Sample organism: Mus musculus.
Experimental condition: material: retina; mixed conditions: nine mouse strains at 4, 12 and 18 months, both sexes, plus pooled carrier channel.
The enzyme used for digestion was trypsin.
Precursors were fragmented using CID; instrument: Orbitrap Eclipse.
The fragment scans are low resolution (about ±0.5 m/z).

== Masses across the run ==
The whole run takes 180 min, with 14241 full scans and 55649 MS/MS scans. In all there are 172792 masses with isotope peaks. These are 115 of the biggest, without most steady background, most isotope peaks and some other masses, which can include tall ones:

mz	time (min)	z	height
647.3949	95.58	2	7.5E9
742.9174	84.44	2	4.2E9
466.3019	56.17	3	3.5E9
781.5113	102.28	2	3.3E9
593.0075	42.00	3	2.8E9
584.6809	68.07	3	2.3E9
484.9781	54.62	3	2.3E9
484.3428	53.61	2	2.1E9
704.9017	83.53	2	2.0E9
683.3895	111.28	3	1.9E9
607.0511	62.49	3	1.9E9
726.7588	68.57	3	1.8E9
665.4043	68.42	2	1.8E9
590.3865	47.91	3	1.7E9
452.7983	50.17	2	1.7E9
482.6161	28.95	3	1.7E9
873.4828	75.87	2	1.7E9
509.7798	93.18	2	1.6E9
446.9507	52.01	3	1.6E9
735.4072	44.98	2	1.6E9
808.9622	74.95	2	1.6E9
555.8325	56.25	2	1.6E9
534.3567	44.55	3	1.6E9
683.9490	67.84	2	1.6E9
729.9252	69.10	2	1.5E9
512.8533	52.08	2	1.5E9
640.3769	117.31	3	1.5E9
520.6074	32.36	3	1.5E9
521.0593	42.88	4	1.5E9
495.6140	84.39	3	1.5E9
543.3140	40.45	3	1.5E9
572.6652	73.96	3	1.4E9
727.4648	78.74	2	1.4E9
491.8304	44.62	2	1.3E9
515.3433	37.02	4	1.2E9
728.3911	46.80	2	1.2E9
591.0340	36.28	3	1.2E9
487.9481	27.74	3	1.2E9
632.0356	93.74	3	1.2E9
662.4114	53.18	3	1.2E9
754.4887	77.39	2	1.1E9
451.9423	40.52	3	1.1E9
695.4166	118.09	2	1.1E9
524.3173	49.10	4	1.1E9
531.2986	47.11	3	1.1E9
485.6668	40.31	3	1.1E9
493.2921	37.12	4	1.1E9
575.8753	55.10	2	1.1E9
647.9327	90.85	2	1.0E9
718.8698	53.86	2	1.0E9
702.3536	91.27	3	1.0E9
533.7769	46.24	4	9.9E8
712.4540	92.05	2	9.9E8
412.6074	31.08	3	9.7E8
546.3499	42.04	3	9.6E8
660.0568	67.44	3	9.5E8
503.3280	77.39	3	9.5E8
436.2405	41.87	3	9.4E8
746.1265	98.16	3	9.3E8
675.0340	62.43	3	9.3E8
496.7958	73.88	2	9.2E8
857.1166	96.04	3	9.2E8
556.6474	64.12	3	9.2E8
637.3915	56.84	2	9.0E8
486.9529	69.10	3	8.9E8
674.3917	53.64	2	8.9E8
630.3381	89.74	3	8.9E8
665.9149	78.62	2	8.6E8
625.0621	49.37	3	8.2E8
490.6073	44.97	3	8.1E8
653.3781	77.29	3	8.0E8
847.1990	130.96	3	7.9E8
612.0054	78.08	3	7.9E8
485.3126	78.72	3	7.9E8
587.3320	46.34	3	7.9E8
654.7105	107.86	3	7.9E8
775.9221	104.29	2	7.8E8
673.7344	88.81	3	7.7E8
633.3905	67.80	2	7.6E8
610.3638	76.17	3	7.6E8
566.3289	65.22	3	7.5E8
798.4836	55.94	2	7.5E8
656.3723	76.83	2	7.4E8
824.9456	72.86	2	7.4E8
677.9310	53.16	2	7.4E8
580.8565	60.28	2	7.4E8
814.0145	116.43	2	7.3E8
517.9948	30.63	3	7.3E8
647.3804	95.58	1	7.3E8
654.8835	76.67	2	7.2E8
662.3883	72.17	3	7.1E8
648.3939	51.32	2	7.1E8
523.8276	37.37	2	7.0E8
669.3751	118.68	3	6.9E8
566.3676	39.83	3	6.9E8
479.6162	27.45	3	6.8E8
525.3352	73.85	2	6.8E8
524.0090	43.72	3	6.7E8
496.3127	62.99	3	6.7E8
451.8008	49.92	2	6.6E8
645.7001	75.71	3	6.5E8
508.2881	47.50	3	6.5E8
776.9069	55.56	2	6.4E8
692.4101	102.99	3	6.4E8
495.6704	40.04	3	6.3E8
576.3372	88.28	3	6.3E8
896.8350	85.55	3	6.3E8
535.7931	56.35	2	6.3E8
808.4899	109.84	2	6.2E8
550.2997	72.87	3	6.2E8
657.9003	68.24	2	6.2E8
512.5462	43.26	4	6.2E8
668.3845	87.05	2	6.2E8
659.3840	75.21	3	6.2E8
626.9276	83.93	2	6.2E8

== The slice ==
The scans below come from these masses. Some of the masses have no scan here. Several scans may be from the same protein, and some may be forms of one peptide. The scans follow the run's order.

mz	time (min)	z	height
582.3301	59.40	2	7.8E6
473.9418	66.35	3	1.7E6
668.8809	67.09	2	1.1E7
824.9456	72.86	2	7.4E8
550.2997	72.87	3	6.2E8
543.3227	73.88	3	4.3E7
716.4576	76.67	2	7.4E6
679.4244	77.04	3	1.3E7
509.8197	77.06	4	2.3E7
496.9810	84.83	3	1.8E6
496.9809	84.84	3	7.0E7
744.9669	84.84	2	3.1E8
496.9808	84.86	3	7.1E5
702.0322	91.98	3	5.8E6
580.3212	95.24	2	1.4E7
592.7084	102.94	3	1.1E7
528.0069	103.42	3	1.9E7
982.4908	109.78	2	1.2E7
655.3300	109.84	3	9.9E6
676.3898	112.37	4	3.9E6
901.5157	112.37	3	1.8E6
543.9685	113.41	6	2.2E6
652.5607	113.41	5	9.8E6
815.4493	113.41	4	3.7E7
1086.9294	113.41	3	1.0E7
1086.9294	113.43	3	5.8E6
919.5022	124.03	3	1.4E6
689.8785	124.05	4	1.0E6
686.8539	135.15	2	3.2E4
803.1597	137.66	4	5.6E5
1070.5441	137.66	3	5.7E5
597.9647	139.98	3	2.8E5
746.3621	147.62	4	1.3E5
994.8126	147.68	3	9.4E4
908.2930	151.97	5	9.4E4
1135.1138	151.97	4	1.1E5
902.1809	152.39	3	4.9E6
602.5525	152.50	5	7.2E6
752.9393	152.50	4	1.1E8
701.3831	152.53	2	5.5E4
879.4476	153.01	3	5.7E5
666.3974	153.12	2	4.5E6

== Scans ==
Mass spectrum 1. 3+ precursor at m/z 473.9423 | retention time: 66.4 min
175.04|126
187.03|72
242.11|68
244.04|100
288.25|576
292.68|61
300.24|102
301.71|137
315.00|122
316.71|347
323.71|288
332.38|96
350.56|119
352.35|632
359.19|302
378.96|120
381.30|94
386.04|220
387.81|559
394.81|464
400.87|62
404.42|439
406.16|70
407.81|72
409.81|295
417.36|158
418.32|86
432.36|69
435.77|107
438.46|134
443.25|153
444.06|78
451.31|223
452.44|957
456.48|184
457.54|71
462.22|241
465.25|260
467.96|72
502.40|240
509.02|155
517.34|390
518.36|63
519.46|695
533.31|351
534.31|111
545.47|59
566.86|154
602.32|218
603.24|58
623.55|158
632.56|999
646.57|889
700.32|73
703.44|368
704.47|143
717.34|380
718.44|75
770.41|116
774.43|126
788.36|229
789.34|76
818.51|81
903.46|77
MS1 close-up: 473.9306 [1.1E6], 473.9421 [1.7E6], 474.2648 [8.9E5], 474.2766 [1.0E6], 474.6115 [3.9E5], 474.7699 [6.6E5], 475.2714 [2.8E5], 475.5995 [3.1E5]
Peptide matches:
1. (+304.21)-TLLADQGEIR (prob. 0.99)
Peak assignments: 175.04 (y1), 288.25 (y2), 292.68 (y5-H2O^2+), 301.71 (y5^2+), 359.19 (y6^2+), 394.81 (y7^2+), 400.87 (b5-H2O^2+), 406.16 (b1), 409.81 (b5^2+), 417.36 (y3), 451.31 (y8^2+), 467.96 (prec-H2O^3+), 502.40 (b7^2+), 519.46 (b2), 566.86 (b8^2+), 602.32 (y5), 603.24 (y5 isotope), 623.55 (b9^2+), 632.56 (b3), 700.32 (y6-NH3), 703.44 (b4), 704.47 (b4 isotope), 717.34 (y6), 718.44 (y6 isotope), 770.41 (y7-H2O), 788.36 (y7), 789.34 (y7 isotope), 818.51 (b5)

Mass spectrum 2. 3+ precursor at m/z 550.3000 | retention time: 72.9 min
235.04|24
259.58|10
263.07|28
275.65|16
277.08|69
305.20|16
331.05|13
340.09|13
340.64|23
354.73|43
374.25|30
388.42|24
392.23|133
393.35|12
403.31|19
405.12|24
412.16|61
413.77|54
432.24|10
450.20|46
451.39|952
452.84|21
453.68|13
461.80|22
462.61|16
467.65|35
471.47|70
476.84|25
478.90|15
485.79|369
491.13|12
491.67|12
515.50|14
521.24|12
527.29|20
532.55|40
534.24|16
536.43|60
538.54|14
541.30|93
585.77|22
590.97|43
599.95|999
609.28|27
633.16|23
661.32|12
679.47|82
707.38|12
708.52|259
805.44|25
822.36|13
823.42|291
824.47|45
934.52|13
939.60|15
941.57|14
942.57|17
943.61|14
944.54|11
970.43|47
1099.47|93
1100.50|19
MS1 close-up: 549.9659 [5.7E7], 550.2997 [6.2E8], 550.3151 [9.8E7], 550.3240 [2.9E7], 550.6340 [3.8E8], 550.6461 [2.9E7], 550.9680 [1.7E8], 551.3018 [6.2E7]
Peptide matches:
1. (+304.21)-SC(+57.02)GVDFEVK(+304.21) (prob. 0.99)
Peak assignments: 354.73 (b4^2+), 392.23 (b1), 393.35 (b1 isotope), 412.16 (b5^2+), 413.77 (y4^2+), 451.39 (y1), 471.47 (y5^2+), 476.84 (b6-H2O^2+), 485.79 (b6^2+), 541.30 (b7-H2O^2+), 590.97 (b8-H2O^2+), 599.95 (b8^2+), 609.28 (b3), 679.47 (y3), 708.52 (b4), 805.44 (b5-H2O), 823.42 (b5), 824.47 (b5 isotope), 941.57 (y5), 970.43 (b6), 1099.47 (b7), 1100.50 (b7 isotope)

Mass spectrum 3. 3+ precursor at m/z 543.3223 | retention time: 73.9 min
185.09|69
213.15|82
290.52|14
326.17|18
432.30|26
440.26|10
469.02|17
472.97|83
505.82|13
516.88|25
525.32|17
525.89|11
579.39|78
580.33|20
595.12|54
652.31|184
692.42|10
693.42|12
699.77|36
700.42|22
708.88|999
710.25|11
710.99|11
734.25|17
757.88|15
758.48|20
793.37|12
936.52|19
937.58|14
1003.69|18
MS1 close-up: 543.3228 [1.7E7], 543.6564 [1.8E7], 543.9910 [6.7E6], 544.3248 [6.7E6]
Peptide matches:
1. (+304.21)-TSSGAEVIQK(+304.21) (prob. 0.40)
2. something else (prob. 0.60)
Peak assignments: 579.39 (y2), 936.52 (b7), 937.58 (b7 isotope)

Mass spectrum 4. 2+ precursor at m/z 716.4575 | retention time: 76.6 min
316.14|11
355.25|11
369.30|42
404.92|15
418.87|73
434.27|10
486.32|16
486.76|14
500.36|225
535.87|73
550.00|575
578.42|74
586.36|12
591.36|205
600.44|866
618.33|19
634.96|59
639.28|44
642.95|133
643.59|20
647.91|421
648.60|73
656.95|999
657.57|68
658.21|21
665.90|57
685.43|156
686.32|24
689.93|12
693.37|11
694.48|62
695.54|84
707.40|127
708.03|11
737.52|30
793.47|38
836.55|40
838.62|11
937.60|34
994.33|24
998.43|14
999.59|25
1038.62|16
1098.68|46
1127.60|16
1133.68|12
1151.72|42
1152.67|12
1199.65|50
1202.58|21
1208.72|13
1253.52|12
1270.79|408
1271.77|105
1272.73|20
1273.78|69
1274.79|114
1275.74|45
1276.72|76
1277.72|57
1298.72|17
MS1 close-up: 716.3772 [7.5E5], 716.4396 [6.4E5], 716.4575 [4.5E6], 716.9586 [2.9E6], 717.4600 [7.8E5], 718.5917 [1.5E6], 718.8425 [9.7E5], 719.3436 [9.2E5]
Peptide matches:
1. (+304.21)-K(+304.21)VYVTLT (prob. 0.99)
Peak assignments: 550.00 (b4^2+), 578.42 (y5-H2O), 591.36 (b5-H2O^2+), 600.44 (b5^2+), 647.91 (b6-H2O^2+), 656.95 (b6^2+), 695.54 (y6), 707.40 (prec-H2O^2+), 737.52 (b1), 836.55 (b2), 999.59 (b3), 1098.68 (b4), 1199.65 (b5)

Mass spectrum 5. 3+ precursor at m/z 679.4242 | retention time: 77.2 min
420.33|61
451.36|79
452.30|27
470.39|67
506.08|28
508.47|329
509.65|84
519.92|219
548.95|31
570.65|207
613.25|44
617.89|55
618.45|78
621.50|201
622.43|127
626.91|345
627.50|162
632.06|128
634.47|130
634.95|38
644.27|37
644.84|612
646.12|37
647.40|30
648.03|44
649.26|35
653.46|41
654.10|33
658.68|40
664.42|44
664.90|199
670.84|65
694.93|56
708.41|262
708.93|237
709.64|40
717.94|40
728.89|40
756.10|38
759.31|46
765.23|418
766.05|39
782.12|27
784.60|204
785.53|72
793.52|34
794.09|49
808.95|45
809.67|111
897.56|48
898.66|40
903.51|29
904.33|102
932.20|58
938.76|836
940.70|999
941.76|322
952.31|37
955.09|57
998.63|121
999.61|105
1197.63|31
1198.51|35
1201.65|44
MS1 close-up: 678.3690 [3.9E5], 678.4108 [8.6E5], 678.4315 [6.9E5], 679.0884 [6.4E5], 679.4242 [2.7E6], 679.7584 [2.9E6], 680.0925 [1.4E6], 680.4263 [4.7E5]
Peptide matches:
1. (+304.21)-DK(+304.21)SVTIYLGK(+304.21) (prob. 0.99)
Peak assignments: 420.33 (b1), 451.36 (y1), 452.30 (y1 isotope), 508.47 (y2), 509.65 (y2 isotope), 519.92 (b4^2+), 570.65 (b5^2+), 621.50 (y3), 626.91 (b6^2+), 708.41 (b7^2+), 765.23 (b8^2+), 784.60 (y4), 785.53 (y4 isotope), 793.52 (b9^2+), 897.56 (y5), 998.63 (y6)

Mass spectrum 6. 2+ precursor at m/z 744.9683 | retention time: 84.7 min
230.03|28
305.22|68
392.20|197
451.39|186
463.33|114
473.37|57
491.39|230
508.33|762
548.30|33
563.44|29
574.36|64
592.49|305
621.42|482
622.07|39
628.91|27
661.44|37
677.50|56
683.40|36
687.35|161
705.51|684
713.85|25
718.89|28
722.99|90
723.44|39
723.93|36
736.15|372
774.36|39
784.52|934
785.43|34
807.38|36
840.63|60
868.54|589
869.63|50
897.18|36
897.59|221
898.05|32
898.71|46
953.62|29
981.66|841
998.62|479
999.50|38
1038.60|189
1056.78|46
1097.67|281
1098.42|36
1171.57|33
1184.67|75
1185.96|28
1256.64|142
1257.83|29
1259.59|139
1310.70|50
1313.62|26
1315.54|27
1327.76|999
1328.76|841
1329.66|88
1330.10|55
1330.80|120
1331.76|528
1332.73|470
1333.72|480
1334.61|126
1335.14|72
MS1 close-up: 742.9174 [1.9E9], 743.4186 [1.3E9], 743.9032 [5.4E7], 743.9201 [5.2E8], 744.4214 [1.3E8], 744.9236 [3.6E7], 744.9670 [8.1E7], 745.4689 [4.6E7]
Relative to scan 5, this peptide measures about 547.33 Da lighter. Shared peaks include that scan's y1, y2, y3, y4, y5 and y6.
Peptide matches:
1. (+304.21)-SVTIYLGK(+304.21) (prob. 0.99)
Peak assignments: 392.20 (b1), 451.39 (y1), 463.33 (a2), 473.37 (b2-H2O), 491.39 (b2), 508.33 (y2), 574.36 (b3-H2O), 592.49 (b3), 621.42 (y3), 677.50 (a4), 687.35 (b4-H2O), 705.51 (b4), 736.15 (prec-H2O^2+), 784.52 (y4), 785.43 (y4 isotope), 840.63 (a5), 868.54 (b5), 869.63 (b5 isotope), 897.59 (y5), 953.62 (a6), 981.66 (b6), 998.62 (y6), 999.50 (y6 isotope), 1038.60 (b7), 1097.67 (y7)

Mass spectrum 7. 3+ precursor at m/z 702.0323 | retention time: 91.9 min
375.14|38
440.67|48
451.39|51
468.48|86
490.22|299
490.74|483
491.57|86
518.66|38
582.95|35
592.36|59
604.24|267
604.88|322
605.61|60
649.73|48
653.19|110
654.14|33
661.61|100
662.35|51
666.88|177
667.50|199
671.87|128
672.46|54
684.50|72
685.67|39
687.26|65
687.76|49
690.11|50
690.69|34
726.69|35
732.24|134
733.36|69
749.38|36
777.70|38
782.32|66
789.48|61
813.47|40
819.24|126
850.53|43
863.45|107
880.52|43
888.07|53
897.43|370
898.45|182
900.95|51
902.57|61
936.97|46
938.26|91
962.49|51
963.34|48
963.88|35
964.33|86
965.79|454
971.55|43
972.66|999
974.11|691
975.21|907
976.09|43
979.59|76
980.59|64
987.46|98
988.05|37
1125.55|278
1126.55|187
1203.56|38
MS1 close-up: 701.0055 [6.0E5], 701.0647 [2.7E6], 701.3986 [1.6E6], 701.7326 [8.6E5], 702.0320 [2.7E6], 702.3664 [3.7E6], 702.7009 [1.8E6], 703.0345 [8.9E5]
Peptide matches:
1. (+304.21)-YGQEDIDVMGLTFRR (prob. 0.99)
Peak assignments: 468.48 (b1), 490.74 (y8^2+), 604.24 (y10^2+ or b8-H2O^2+), 653.19 (b3 or y11-H2O^2+), 661.61 (y11^2+), 749.38 (y6), 782.32 (b4), 819.24 (y14^2+), 863.45 (y7-NH3), 880.52 (y7), 897.43 (b5), 898.45 (b5 isotope), 965.79 (b14^2+), 979.59 (y8), 1125.55 (b7), 1126.55 (b7 isotope)

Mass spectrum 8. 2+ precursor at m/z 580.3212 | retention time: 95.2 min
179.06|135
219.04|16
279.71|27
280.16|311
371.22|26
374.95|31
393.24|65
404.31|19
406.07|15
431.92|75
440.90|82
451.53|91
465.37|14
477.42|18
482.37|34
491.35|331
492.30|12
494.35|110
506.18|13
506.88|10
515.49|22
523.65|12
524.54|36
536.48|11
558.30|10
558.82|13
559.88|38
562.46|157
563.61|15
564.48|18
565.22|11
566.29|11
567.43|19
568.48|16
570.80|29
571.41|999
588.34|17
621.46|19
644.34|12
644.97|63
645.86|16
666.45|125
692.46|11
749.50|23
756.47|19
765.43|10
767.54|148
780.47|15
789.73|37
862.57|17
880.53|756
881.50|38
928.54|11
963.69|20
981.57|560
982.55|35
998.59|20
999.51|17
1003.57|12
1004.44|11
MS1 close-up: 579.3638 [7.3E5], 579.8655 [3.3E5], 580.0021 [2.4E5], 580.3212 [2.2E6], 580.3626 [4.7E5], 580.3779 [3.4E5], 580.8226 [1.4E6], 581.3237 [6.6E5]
Peptide matches:
1. (+304.21)-VYVTLTC(+57.02) (prob. 0.99)
Peak assignments: 179.06 (y1), 280.16 (y2), 393.24 (y3), 494.35 (y4), 571.41 (prec-H2O^2+), 666.45 (b3), 749.50 (b4-H2O), 767.54 (b4), 880.53 (b5), 881.50 (b5 isotope), 981.57 (b6), 982.55 (b6 isotope)

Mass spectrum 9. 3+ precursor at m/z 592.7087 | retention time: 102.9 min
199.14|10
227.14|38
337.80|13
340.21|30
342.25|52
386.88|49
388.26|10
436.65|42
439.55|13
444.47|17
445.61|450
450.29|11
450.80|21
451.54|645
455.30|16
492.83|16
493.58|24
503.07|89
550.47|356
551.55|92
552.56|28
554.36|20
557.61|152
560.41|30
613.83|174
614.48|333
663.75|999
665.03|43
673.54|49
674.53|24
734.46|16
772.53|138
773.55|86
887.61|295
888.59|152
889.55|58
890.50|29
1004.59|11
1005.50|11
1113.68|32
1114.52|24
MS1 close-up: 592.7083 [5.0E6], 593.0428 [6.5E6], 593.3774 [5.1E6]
Peptide matches:
1. (+304.21)-GVVLVDPELVK(+304.21) (prob. 0.99)
Peak assignments: 386.88 (b5^2+), 445.61 (y5^2+), 451.54 (y1), 503.07 (y6^2+), 550.47 (y2), 551.55 (y2 isotope), 557.61 (b8^2+), 560.41 (b3), 613.83 (b9^2+), 663.75 (b10^2+), 673.54 (b4), 674.53 (b4 isotope), 772.53 (b5), 773.55 (b5 isotope), 887.61 (b6), 888.59 (b6 isotope), 1004.59 (y6), 1113.68 (b8), 1114.52 (b8 isotope)

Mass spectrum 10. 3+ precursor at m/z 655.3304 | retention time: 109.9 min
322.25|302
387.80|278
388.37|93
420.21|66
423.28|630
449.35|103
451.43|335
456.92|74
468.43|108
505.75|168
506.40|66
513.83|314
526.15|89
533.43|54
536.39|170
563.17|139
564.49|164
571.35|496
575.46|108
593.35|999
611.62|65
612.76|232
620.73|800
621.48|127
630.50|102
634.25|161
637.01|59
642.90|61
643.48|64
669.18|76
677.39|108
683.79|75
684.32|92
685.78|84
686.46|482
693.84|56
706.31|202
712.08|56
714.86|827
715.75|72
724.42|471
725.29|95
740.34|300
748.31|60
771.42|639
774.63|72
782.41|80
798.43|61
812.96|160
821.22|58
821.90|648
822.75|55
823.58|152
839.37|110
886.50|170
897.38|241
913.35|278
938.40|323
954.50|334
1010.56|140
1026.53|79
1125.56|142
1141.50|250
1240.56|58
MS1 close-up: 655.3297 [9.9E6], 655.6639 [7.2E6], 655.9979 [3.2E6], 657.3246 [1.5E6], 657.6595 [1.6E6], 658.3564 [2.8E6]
Compared with scan 7, this peptide measures about 140.11 Da lighter. Recurring here: scan 7's b1, b4, b5 and b7. Shifted by that mass, divided by the ion's charge: that scan's y7 to 740.34 (y6 here), y8 to 839.37 (y7 here), y8^2+ to 420.21 (y7^2+ here).
Peptide matches:
1. (+304.21)-YGQEDIDVM(+15.99)GLTFR (prob. 0.99)
Peak assignments: 322.25 (y2), 420.21 (y7^2+), 423.28 (y3), 449.35 (b5^2+), 468.43 (b1), 505.75 (b6^2+), 536.39 (y4), 563.17 (b7^2+), 593.35 (y5), 612.76 (b8^2+), 677.39 (b9-H2O^2+), 686.46 (b9^2+), 714.86 (b10^2+), 740.34 (y6), 771.42 (b11^2+), 782.41 (b4), 812.96 (b12-H2O^2+), 821.90 (b12^2+), 839.37 (y7), 886.50 (b13-H2O^2+), 897.38 (b5), 954.50 (y8), 1010.56 (b6), 1125.56 (b7)

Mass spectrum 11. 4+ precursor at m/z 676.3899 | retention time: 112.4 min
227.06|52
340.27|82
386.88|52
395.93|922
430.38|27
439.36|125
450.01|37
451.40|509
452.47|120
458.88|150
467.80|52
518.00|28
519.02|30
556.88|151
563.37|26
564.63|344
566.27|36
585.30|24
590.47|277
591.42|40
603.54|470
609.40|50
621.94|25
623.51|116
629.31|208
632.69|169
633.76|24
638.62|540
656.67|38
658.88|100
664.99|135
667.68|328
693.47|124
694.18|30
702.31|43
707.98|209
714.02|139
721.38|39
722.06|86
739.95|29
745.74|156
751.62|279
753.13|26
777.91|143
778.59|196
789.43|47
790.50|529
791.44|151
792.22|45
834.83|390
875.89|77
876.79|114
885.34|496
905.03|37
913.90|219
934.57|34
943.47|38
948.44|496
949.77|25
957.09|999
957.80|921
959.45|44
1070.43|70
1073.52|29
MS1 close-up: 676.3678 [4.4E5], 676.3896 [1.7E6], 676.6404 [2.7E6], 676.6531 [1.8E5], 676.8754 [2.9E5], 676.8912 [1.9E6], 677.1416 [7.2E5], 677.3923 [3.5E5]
Peptide matches:
1. (+304.21)-TPFQVEHVAQLLTGSPELK(+304.21) (prob. 0.99)
Peak assignments: 395.93 (y4^2+), 439.36 (y5^2+ or b5^2+), 451.40 (y1), 452.47 (y1 isotope), 564.63 (y2), 621.94 (b8^2+), 693.47 (y3), 777.91 (b11^2+), 778.59 (b4), 790.50 (y4), 791.44 (y4 isotope), 834.83 (b12^2+), 885.34 (b13^2+), 913.90 (y14^2+ or b14^2+), 934.57 (y6), 957.09 (b15^2+), 1070.43 (b17^2+)

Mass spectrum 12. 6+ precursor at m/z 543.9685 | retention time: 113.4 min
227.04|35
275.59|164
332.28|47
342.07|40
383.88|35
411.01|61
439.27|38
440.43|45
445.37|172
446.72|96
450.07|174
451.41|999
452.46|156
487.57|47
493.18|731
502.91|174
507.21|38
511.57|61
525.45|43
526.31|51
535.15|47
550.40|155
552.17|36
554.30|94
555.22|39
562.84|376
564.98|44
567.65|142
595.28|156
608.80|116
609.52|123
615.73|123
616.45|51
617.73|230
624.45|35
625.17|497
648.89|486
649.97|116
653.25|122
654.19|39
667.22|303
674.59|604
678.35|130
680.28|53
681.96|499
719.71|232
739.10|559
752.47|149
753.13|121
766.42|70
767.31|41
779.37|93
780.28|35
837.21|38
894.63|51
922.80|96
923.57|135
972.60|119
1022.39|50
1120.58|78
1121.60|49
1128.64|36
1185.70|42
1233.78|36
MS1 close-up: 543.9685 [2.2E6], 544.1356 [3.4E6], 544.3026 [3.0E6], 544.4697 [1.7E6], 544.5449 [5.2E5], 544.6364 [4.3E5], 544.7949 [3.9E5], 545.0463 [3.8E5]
Relative to scan 9, the neutral mass is about 1482.66 Da heavier. The peaks in common include scan 9's y1, y2, y5^2+ and y6^2+.
Peptide matches:
1. (+304.21)-DYVDHVSQVEPVDGVVLVDPELVK(+304.21) (prob. 0.99)
Peak assignments: 275.59 (y2^2+), 332.28 (y3^2+), 445.37 (y5^2+), 451.41 (y1), 452.46 (y1 isotope), 502.91 (y6^2+), 550.40 (y2), 608.80 (y8^2+), 625.17 (b8^2+), 674.59 (b9^2+), 739.10 (b10^2+), 779.37 (b4-H2O), 780.28 (b4-H2O isotope), 837.21 (b12^2+), 894.63 (b13^2+), 922.80 (b14^2+), 972.60 (b15^2+), 1120.58 (b7), 1121.60 (b7 isotope), 1185.70 (b19^2+)

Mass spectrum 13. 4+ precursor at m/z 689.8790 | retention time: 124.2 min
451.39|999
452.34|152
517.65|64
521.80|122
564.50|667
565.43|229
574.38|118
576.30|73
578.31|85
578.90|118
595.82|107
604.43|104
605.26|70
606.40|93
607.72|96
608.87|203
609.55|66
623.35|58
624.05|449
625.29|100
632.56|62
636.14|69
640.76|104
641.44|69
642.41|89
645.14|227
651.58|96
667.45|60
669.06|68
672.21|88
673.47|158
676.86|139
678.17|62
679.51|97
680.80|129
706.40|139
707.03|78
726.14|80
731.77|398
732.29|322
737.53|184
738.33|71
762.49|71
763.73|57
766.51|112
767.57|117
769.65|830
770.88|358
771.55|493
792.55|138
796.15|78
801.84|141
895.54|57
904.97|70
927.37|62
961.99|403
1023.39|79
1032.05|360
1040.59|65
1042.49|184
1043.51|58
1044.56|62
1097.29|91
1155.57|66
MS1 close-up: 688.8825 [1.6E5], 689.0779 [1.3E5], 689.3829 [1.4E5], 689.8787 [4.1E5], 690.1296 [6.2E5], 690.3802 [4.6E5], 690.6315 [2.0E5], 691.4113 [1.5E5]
Peptide matches:
1. (+304.21)-LWYC(+57.02)DLQQEPNGITGILK(+304.21) (prob. 0.99)
Peak assignments: 451.39 (y1), 452.34 (y1 isotope), 564.50 (y2), 565.43 (y2 isotope), 604.43 (b2), 608.87 (y9^2+), 673.47 (y10^2+), 737.53 (y11^2+), 767.57 (b3), 801.84 (y12^2+), 904.97 (b12^2+), 927.37 (b4), 1040.59 (b15^2+), 1042.49 (b5), 1043.51 (b5 isotope), 1097.29 (b16^2+), 1155.57 (b6)

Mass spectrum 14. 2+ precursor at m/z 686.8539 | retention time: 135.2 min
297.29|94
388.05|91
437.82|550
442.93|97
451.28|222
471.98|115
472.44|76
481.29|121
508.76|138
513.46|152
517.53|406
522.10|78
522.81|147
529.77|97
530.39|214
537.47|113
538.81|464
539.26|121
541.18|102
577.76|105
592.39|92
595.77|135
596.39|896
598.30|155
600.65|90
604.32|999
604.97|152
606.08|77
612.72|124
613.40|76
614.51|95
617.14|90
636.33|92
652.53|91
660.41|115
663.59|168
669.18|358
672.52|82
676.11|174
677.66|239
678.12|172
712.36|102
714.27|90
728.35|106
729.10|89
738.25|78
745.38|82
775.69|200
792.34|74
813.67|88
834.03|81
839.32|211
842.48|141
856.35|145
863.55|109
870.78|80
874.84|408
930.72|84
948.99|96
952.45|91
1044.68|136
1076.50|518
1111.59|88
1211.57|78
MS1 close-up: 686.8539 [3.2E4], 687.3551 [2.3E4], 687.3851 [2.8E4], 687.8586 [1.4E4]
Peptide matches:
1. (+304.21)-VIEEVSDMF (prob. 0.95)
Peak assignments: 297.29 (y2), 481.29 (y4-H2O), 517.53 (b2), 598.30 (y5), 678.12 (prec-H2O^2+), 775.69 (b4), 856.35 (y7), 874.84 (b5), 1076.50 (b7)

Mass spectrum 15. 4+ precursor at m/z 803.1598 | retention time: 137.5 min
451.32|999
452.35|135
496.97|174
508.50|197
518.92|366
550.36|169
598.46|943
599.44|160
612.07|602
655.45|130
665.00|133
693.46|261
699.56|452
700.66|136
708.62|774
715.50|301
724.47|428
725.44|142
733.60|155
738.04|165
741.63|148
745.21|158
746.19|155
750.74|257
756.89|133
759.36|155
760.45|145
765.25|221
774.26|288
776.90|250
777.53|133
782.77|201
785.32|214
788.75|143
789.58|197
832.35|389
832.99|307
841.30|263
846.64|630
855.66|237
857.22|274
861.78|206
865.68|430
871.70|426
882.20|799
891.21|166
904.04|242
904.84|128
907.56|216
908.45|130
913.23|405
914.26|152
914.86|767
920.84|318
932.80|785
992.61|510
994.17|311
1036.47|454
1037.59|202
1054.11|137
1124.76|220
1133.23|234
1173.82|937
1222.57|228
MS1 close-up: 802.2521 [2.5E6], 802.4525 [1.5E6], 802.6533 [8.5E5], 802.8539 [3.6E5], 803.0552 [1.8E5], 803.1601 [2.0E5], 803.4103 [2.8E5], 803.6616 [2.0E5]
Peptide matches:
1. (+304.21)-LIDNFEGEYDYVTNEGTVFTFK(+304.21) (prob. 0.99)
Peak assignments: 451.32 (y1), 452.35 (y1 isotope), 598.46 (y2), 599.44 (y2 isotope), 699.56 (y3), 700.66 (y3 isotope), 724.47 (y10^2+), 774.26 (y11^2+), 832.35 (b11^2+), 846.64 (y4), 855.66 (y12^2+), 882.20 (b12^2+), 907.56 (b5), 908.45 (b5 isotope), 913.23 (y13^2+), 932.80 (b13^2+), 1036.47 (b6), 1037.59 (b6 isotope), 1054.11 (b15^2+), 1133.23 (b17^2+), 1173.82 (b18-H2O^2+), 1222.57 (b8)

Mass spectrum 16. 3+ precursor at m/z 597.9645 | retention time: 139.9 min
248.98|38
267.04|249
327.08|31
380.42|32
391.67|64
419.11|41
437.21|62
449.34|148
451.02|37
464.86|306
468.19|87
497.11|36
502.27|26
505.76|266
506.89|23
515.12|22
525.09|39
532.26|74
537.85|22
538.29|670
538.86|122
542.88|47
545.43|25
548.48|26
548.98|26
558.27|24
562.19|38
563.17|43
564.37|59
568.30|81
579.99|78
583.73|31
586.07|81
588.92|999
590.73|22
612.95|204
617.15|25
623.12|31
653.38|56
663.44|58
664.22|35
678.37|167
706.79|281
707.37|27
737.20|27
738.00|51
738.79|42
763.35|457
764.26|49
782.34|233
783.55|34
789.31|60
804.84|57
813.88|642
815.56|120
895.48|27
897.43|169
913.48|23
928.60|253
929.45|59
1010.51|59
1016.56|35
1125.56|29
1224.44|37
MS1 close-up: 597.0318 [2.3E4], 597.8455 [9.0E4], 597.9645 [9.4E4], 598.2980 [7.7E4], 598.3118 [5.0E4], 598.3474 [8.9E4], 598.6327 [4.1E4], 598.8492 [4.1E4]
Relative to scan 7, this peptide measures about 312.20 Da lighter. Recurring here: scan 7's b1, b5 and b7. Moved by the same mass: that scan's y6 to 437.21 (y4 here), y7 to 568.30 (y5 here).
Peptide matches:
1. (+304.21)-YGQEDIDVMGLTF (prob. 0.90)
Peak assignments: 267.04 (y2), 437.21 (y4), 449.34 (b5^2+), 468.19 (b1), 505.76 (b6^2+), 568.30 (y5), 612.95 (b8^2+), 653.38 (b3), 678.37 (b9^2+), 706.79 (b10^2+), 763.35 (b11^2+), 782.34 (y7 or b4), 804.84 (b12-H2O^2+), 813.88 (b12^2+), 895.48 (y8), 897.43 (b5), 1125.56 (b7)

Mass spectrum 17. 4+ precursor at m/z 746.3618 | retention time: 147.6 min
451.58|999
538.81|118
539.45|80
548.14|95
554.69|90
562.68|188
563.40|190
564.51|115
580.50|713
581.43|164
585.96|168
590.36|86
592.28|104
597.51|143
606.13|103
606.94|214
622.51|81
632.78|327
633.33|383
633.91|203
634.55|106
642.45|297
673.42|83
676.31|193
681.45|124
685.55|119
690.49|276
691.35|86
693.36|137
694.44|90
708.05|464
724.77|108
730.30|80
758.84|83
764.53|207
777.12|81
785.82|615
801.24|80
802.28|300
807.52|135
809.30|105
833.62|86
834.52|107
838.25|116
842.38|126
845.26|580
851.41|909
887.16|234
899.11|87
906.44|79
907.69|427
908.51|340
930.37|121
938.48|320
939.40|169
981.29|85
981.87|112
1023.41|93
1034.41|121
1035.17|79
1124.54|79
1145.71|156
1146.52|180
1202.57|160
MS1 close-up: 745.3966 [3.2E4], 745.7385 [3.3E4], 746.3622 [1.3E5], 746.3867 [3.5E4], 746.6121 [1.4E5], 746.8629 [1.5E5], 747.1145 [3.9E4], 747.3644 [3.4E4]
Peptide matches:
1. (+304.21)-DEMEEWSASEAMLFEEALEK(+304.21) (prob. 0.90)
Peak assignments: 451.58 (y1), 580.50 (y2), 581.43 (y2 isotope), 693.36 (y3), 764.53 (y4), 785.82 (b11^2+), 807.52 (y11^2+), 809.30 (b4), 907.69 (b13^2+), 930.37 (y14^2+), 938.48 (b5), 939.40 (b5 isotope), 981.29 (b14^2+), 1023.41 (y15^2+), 1124.54 (b6), 1145.71 (b17^2+)

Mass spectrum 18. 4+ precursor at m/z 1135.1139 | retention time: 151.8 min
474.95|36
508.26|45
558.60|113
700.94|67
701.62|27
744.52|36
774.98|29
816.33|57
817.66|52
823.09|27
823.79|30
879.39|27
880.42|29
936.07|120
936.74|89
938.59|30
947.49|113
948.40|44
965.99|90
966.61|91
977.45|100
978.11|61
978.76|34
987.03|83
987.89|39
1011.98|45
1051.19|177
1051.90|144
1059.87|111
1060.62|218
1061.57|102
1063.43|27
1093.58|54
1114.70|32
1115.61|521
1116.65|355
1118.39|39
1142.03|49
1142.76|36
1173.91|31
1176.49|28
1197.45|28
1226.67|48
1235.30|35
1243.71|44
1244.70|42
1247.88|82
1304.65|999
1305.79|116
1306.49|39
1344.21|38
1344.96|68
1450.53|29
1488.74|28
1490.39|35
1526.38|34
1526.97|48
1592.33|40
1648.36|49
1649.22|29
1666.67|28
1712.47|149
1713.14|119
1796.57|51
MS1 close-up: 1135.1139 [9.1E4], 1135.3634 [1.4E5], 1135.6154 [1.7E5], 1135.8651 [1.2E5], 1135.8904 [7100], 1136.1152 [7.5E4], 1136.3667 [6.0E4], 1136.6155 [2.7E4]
Peptide matches:
1. (+304.21)-K(+304.21)LGDNTYPFLLTFPDYLPC(+57.02)SVMLQPAPQDVGK(+304.21) (prob. 0.90)
Peak assignments: 508.26 (y2), 558.60 (y8^2+), 700.94 (b7^2+), 744.52 (y11^2+), 823.09 (b9^2+), 936.07 (b11^2+), 947.49 (y6), 948.40 (y6 isotope), 965.99 (y15^2+), 987.03 (b12^2+), 1051.19 (b13-H2O^2+), 1059.87 (b13^2+), 1115.61 (y8), 1116.65 (y8 isotope), 1226.67 (y9-NH3), 1243.71 (y9), 1244.70 (y9 isotope), 1247.88 (b16^2+), 1304.65 (b17^2+)

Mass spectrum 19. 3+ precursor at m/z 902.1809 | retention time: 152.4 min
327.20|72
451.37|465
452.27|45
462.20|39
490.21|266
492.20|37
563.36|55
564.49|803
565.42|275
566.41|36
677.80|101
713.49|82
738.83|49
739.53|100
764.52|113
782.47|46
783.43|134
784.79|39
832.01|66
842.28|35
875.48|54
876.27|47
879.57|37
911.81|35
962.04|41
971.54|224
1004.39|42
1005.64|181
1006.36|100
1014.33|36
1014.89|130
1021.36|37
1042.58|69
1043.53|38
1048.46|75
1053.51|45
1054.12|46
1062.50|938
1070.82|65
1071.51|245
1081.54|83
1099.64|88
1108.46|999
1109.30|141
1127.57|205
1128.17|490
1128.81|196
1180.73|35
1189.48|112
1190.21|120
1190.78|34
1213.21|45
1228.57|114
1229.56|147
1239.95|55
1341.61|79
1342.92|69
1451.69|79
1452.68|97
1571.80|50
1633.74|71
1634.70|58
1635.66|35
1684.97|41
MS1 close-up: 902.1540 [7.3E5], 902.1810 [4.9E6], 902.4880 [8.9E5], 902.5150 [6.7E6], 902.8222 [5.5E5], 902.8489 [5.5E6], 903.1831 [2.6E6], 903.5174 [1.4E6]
Peptide matches:
1. VQVYPPVGAMSVLTQLQESLLK(+304.21) (prob. 0.99)
Peak assignments: 327.20 (b3), 451.37 (y1), 452.27 (y1 isotope), 490.21 (b4), 564.49 (y2), 764.52 (y4), 783.43 (b7), 832.01 (y12^2+), 875.48 (y5-H2O), 1005.64 (b19-H2O^2+), 1014.89 (b19^2+), 1042.58 (b10), 1043.53 (b10 isotope), 1062.50 (b20-H2O^2+), 1071.51 (b20^2+), 1108.46 (y18^2+), 1127.57 (b21^2+), 1180.73 (y19-H2O^2+), 1189.48 (y19^2+), 1228.57 (b12), 1341.61 (b13)

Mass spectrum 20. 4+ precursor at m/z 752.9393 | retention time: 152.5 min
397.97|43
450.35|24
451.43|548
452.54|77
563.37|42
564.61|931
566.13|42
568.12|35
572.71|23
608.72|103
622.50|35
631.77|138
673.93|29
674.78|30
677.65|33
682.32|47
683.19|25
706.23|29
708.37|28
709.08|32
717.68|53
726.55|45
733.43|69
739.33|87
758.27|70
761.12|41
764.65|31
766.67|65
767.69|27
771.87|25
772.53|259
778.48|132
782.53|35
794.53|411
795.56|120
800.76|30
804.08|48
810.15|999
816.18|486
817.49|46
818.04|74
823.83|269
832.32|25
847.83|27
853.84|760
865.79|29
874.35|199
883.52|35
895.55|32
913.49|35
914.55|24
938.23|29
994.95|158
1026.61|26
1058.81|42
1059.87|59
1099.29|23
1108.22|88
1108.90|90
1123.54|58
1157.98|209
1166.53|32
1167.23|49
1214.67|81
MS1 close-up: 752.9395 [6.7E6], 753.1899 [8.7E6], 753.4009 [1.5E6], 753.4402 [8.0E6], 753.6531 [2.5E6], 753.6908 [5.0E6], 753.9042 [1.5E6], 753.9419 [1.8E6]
Compared with scan 19, the neutral mass is about 304.21 Da heavier. Shared peaks include scan 19's y1, y2, y4, y12^2+ and y18^2+. Shifted by that mass: scan 19's b4 to 794.53.
Peptide matches:
1. (+304.21)-VQVYPPVGAMSVLTQLQESLLK(+304.21) (prob. 0.99)
Peak assignments: 451.43 (y1), 452.54 (y1 isotope), 564.61 (y2), 608.72 (b9^2+), 631.77 (b3 or y8^2+), 677.65 (y3), 739.33 (y10^2+), 764.65 (y4), 794.53 (b4), 795.56 (b4 isotope), 823.83 (b13^2+), 832.32 (y12^2+), 874.35 (b14^2+), 994.95 (b16^2+), 1108.22 (y18^2+), 1157.98 (b19-H2O^2+)

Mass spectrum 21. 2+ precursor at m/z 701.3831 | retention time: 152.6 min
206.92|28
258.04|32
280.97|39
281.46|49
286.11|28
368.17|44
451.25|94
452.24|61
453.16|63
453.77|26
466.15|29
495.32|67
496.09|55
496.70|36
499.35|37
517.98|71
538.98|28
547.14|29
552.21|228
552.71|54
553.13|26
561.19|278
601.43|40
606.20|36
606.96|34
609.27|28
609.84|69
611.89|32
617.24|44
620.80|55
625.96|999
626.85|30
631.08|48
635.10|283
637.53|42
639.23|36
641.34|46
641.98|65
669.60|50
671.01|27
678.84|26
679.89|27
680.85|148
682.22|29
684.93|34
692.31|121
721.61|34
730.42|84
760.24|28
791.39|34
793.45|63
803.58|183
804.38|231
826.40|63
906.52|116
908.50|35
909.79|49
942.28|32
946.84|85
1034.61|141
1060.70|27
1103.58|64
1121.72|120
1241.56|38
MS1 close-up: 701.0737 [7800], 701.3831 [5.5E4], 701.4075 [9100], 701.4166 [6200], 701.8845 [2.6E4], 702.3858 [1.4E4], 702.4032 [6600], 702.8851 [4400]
Peptide matches:
1. (+304.21)-IVEFLQSFD (prob. 0.75)
2. something else (prob. 0.25)
Peak assignments: 280.97 (y2), 368.17 (y3), 499.35 (b2-H2O), 609.27 (y5), 692.31 (prec-H2O^2+), 793.45 (b4), 906.52 (b5), 1034.61 (b6), 1103.58 (b7-H2O), 1121.72 (b7)

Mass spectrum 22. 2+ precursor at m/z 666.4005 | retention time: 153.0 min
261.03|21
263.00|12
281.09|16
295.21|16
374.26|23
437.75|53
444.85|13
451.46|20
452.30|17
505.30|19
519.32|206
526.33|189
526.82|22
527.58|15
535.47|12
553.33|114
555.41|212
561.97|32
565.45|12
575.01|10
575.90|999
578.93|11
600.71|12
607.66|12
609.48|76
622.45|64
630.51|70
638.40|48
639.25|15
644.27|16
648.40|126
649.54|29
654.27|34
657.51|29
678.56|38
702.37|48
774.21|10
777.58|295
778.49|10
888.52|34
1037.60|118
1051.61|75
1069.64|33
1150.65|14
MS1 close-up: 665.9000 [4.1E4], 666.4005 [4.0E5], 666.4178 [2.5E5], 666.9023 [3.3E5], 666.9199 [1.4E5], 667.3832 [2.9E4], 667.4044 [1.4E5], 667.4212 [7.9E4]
Peptide matches:
1. (+304.21)-VLLFPYLY (prob. 0.98)
Peak assignments: 295.21 (y2), 555.41 (y4), 630.51 (b3), 657.51 (prec-H2O^2+), 702.37 (y5), 777.58 (b4), 778.49 (b4 isotope), 1037.60 (b6)

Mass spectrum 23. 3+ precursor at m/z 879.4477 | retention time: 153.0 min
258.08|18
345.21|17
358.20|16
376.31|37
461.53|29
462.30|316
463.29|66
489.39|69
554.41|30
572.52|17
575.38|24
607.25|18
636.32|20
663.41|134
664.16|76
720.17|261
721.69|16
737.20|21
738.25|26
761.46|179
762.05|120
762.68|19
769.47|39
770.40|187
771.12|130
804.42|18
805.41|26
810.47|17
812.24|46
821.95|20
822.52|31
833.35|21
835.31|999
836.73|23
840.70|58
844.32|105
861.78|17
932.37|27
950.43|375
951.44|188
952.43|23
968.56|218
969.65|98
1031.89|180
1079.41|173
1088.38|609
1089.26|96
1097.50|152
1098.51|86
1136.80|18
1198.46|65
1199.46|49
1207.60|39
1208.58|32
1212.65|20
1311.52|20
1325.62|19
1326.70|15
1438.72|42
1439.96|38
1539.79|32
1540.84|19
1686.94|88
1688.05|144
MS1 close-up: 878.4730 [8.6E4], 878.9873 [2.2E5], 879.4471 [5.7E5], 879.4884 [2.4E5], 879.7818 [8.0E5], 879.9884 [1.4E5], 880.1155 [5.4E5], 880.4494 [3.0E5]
Peptide matches:
1. (+304.21)-LGDNTYPFLLTFPDYLPC(+57.02)SV (prob. 0.99)
Peak assignments: 462.30 (y4), 463.29 (y4 isotope), 575.38 (y5), 663.41 (b9^2+), 720.17 (b10^2+), 738.25 (y6), 761.46 (b11-H2O^2+), 770.40 (b11^2+), 805.41 (b5), 835.31 (b12-H2O^2+ or y7-H2O), 844.32 (b12^2+), 932.37 (y8-H2O), 950.43 (y8), 968.56 (b6), 969.65 (b6 isotope), 1031.89 (b15^2+), 1079.41 (y9-H2O or b16-H2O^2+), 1088.38 (b16^2+), 1097.50 (y9), 1098.51 (y9 isotope), 1198.46 (y10), 1199.46 (y10 isotope), 1207.60 (b18-H2O^2+), 1212.65 (b8), 1311.52 (y11), 1438.72 (b10), 1539.79 (b11), 1540.84 (b11 isotope), 1686.94 (b12)

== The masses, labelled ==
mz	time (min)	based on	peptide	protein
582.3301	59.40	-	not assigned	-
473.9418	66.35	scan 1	(+304.21)-TLLADQGEIR	Mta2
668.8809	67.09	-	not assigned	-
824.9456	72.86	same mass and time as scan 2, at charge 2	(+304.21)-SC(+57.02)GVDFEVK(+304.21)	Sag
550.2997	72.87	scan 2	(+304.21)-SC(+57.02)GVDFEVK(+304.21)	Sag
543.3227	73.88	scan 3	(+304.21)-TSSGAEVIQK(+304.21) (only a guess)	Pnpla6, if the peptide is right
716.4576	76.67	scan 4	(+304.21)-K(+304.21)VYVTLT	Sag
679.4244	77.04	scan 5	(+304.21)-DK(+304.21)SVTIYLGK(+304.21)	Sag
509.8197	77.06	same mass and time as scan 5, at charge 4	(+304.21)-DK(+304.21)SVTIYLGK(+304.21)	Sag
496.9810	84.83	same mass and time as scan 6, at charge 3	(+304.21)-SVTIYLGK(+304.21)	Sag
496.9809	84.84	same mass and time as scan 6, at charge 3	(+304.21)-SVTIYLGK(+304.21)	Sag
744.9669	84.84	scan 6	(+304.21)-SVTIYLGK(+304.21)	Sag
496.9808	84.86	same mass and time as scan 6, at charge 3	(+304.21)-SVTIYLGK(+304.21)	Sag
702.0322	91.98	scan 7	(+304.21)-YGQEDIDVMGLTFRR	Sag
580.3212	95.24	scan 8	(+304.21)-VYVTLTC(+57.02)	Sag (or a close relative)
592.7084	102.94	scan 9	(+304.21)-GVVLVDPELVK(+304.21)	Sag
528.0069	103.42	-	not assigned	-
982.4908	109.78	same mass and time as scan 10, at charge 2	(+304.21)-YGQEDIDVM(+15.99)GLTFR	Sag
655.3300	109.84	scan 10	(+304.21)-YGQEDIDVM(+15.99)GLTFR	Sag
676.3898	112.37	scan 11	(+304.21)-TPFQVEHVAQLLTGSPELK(+304.21)	Dcps
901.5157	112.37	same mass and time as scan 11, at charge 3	(+304.21)-TPFQVEHVAQLLTGSPELK(+304.21)	Dcps
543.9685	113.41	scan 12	(+304.21)-DYVDHVSQVEPVDGVVLVDPELVK(+304.21)	Sag
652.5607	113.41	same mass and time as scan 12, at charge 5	(+304.21)-DYVDHVSQVEPVDGVVLVDPELVK(+304.21)	Sag
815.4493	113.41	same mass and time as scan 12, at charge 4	(+304.21)-DYVDHVSQVEPVDGVVLVDPELVK(+304.21)	Sag
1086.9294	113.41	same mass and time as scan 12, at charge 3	(+304.21)-DYVDHVSQVEPVDGVVLVDPELVK(+304.21)	Sag
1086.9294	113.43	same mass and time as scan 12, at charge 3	(+304.21)-DYVDHVSQVEPVDGVVLVDPELVK(+304.21)	Sag
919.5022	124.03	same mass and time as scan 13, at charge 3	(+304.21)-LWYC(+57.02)DLQQEPNGITGILK(+304.21)	Prep
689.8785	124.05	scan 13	(+304.21)-LWYC(+57.02)DLQQEPNGITGILK(+304.21)	Prep
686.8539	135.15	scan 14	(+304.21)-VIEEVSDMF	Prep
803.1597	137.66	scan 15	(+304.21)-LIDNFEGEYDYVTNEGTVFTFK(+304.21)	Prep
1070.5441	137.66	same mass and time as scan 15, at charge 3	(+304.21)-LIDNFEGEYDYVTNEGTVFTFK(+304.21)	Prep
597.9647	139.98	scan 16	(+304.21)-YGQEDIDVMGLTF	Sag
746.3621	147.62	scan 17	(+304.21)-DEMEEWSASEAMLFEEALEK(+304.21)	Mta2
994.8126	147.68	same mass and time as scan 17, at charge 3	(+304.21)-DEMEEWSASEAMLFEEALEK(+304.21)	Mta2
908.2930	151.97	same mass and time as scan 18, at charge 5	(+304.21)-K(+304.21)LGDNTYPFLLTFPDYLPC(+57.02)SVMLQPAPQDVGK(+304.21)	Sag
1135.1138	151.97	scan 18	(+304.21)-K(+304.21)LGDNTYPFLLTFPDYLPC(+57.02)SVMLQPAPQDVGK(+304.21)	Sag
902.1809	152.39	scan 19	VQVYPPVGAMSVLTQLQESLLK(+304.21)	Sag
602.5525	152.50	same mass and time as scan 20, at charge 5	(+304.21)-VQVYPPVGAMSVLTQLQESLLK(+304.21)	Sag
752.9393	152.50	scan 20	(+304.21)-VQVYPPVGAMSVLTQLQESLLK(+304.21)	Sag
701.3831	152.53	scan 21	(+304.21)-IVEFLQSFD (uncertain)	Atp2a2, if the peptide is right
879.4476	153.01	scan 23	(+304.21)-LGDNTYPFLLTFPDYLPC(+57.02)SV	Sag
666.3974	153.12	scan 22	(+304.21)-VLLFPYLY	Tlcd3b

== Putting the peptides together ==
- Scans 1 and 17: 2 peptides of Metastasis-associated protein MTA2 (Mta2, Q9R190). These scans cover residues 139-148 and 263-282 of its 668 residues.
- Scans 2, 4, 5, 6, 7, 8, 9, 10, 12, 16, 18, 19, 20 and 23: 13 peptides of S-arrestin (Sag, P20443). These scans cover residues 20-29, 31-54, 57-64, 68-82 and 89-151 of its 403 residues. 1 of the peptides could also come from a close relative.
- Scans 13, 14 and 15: 3 peptides of Prolyl endopeptidase (Prep, Q9QUR6). These scans cover residues 261-278, 282-303 and 689-697 of its 710 residues.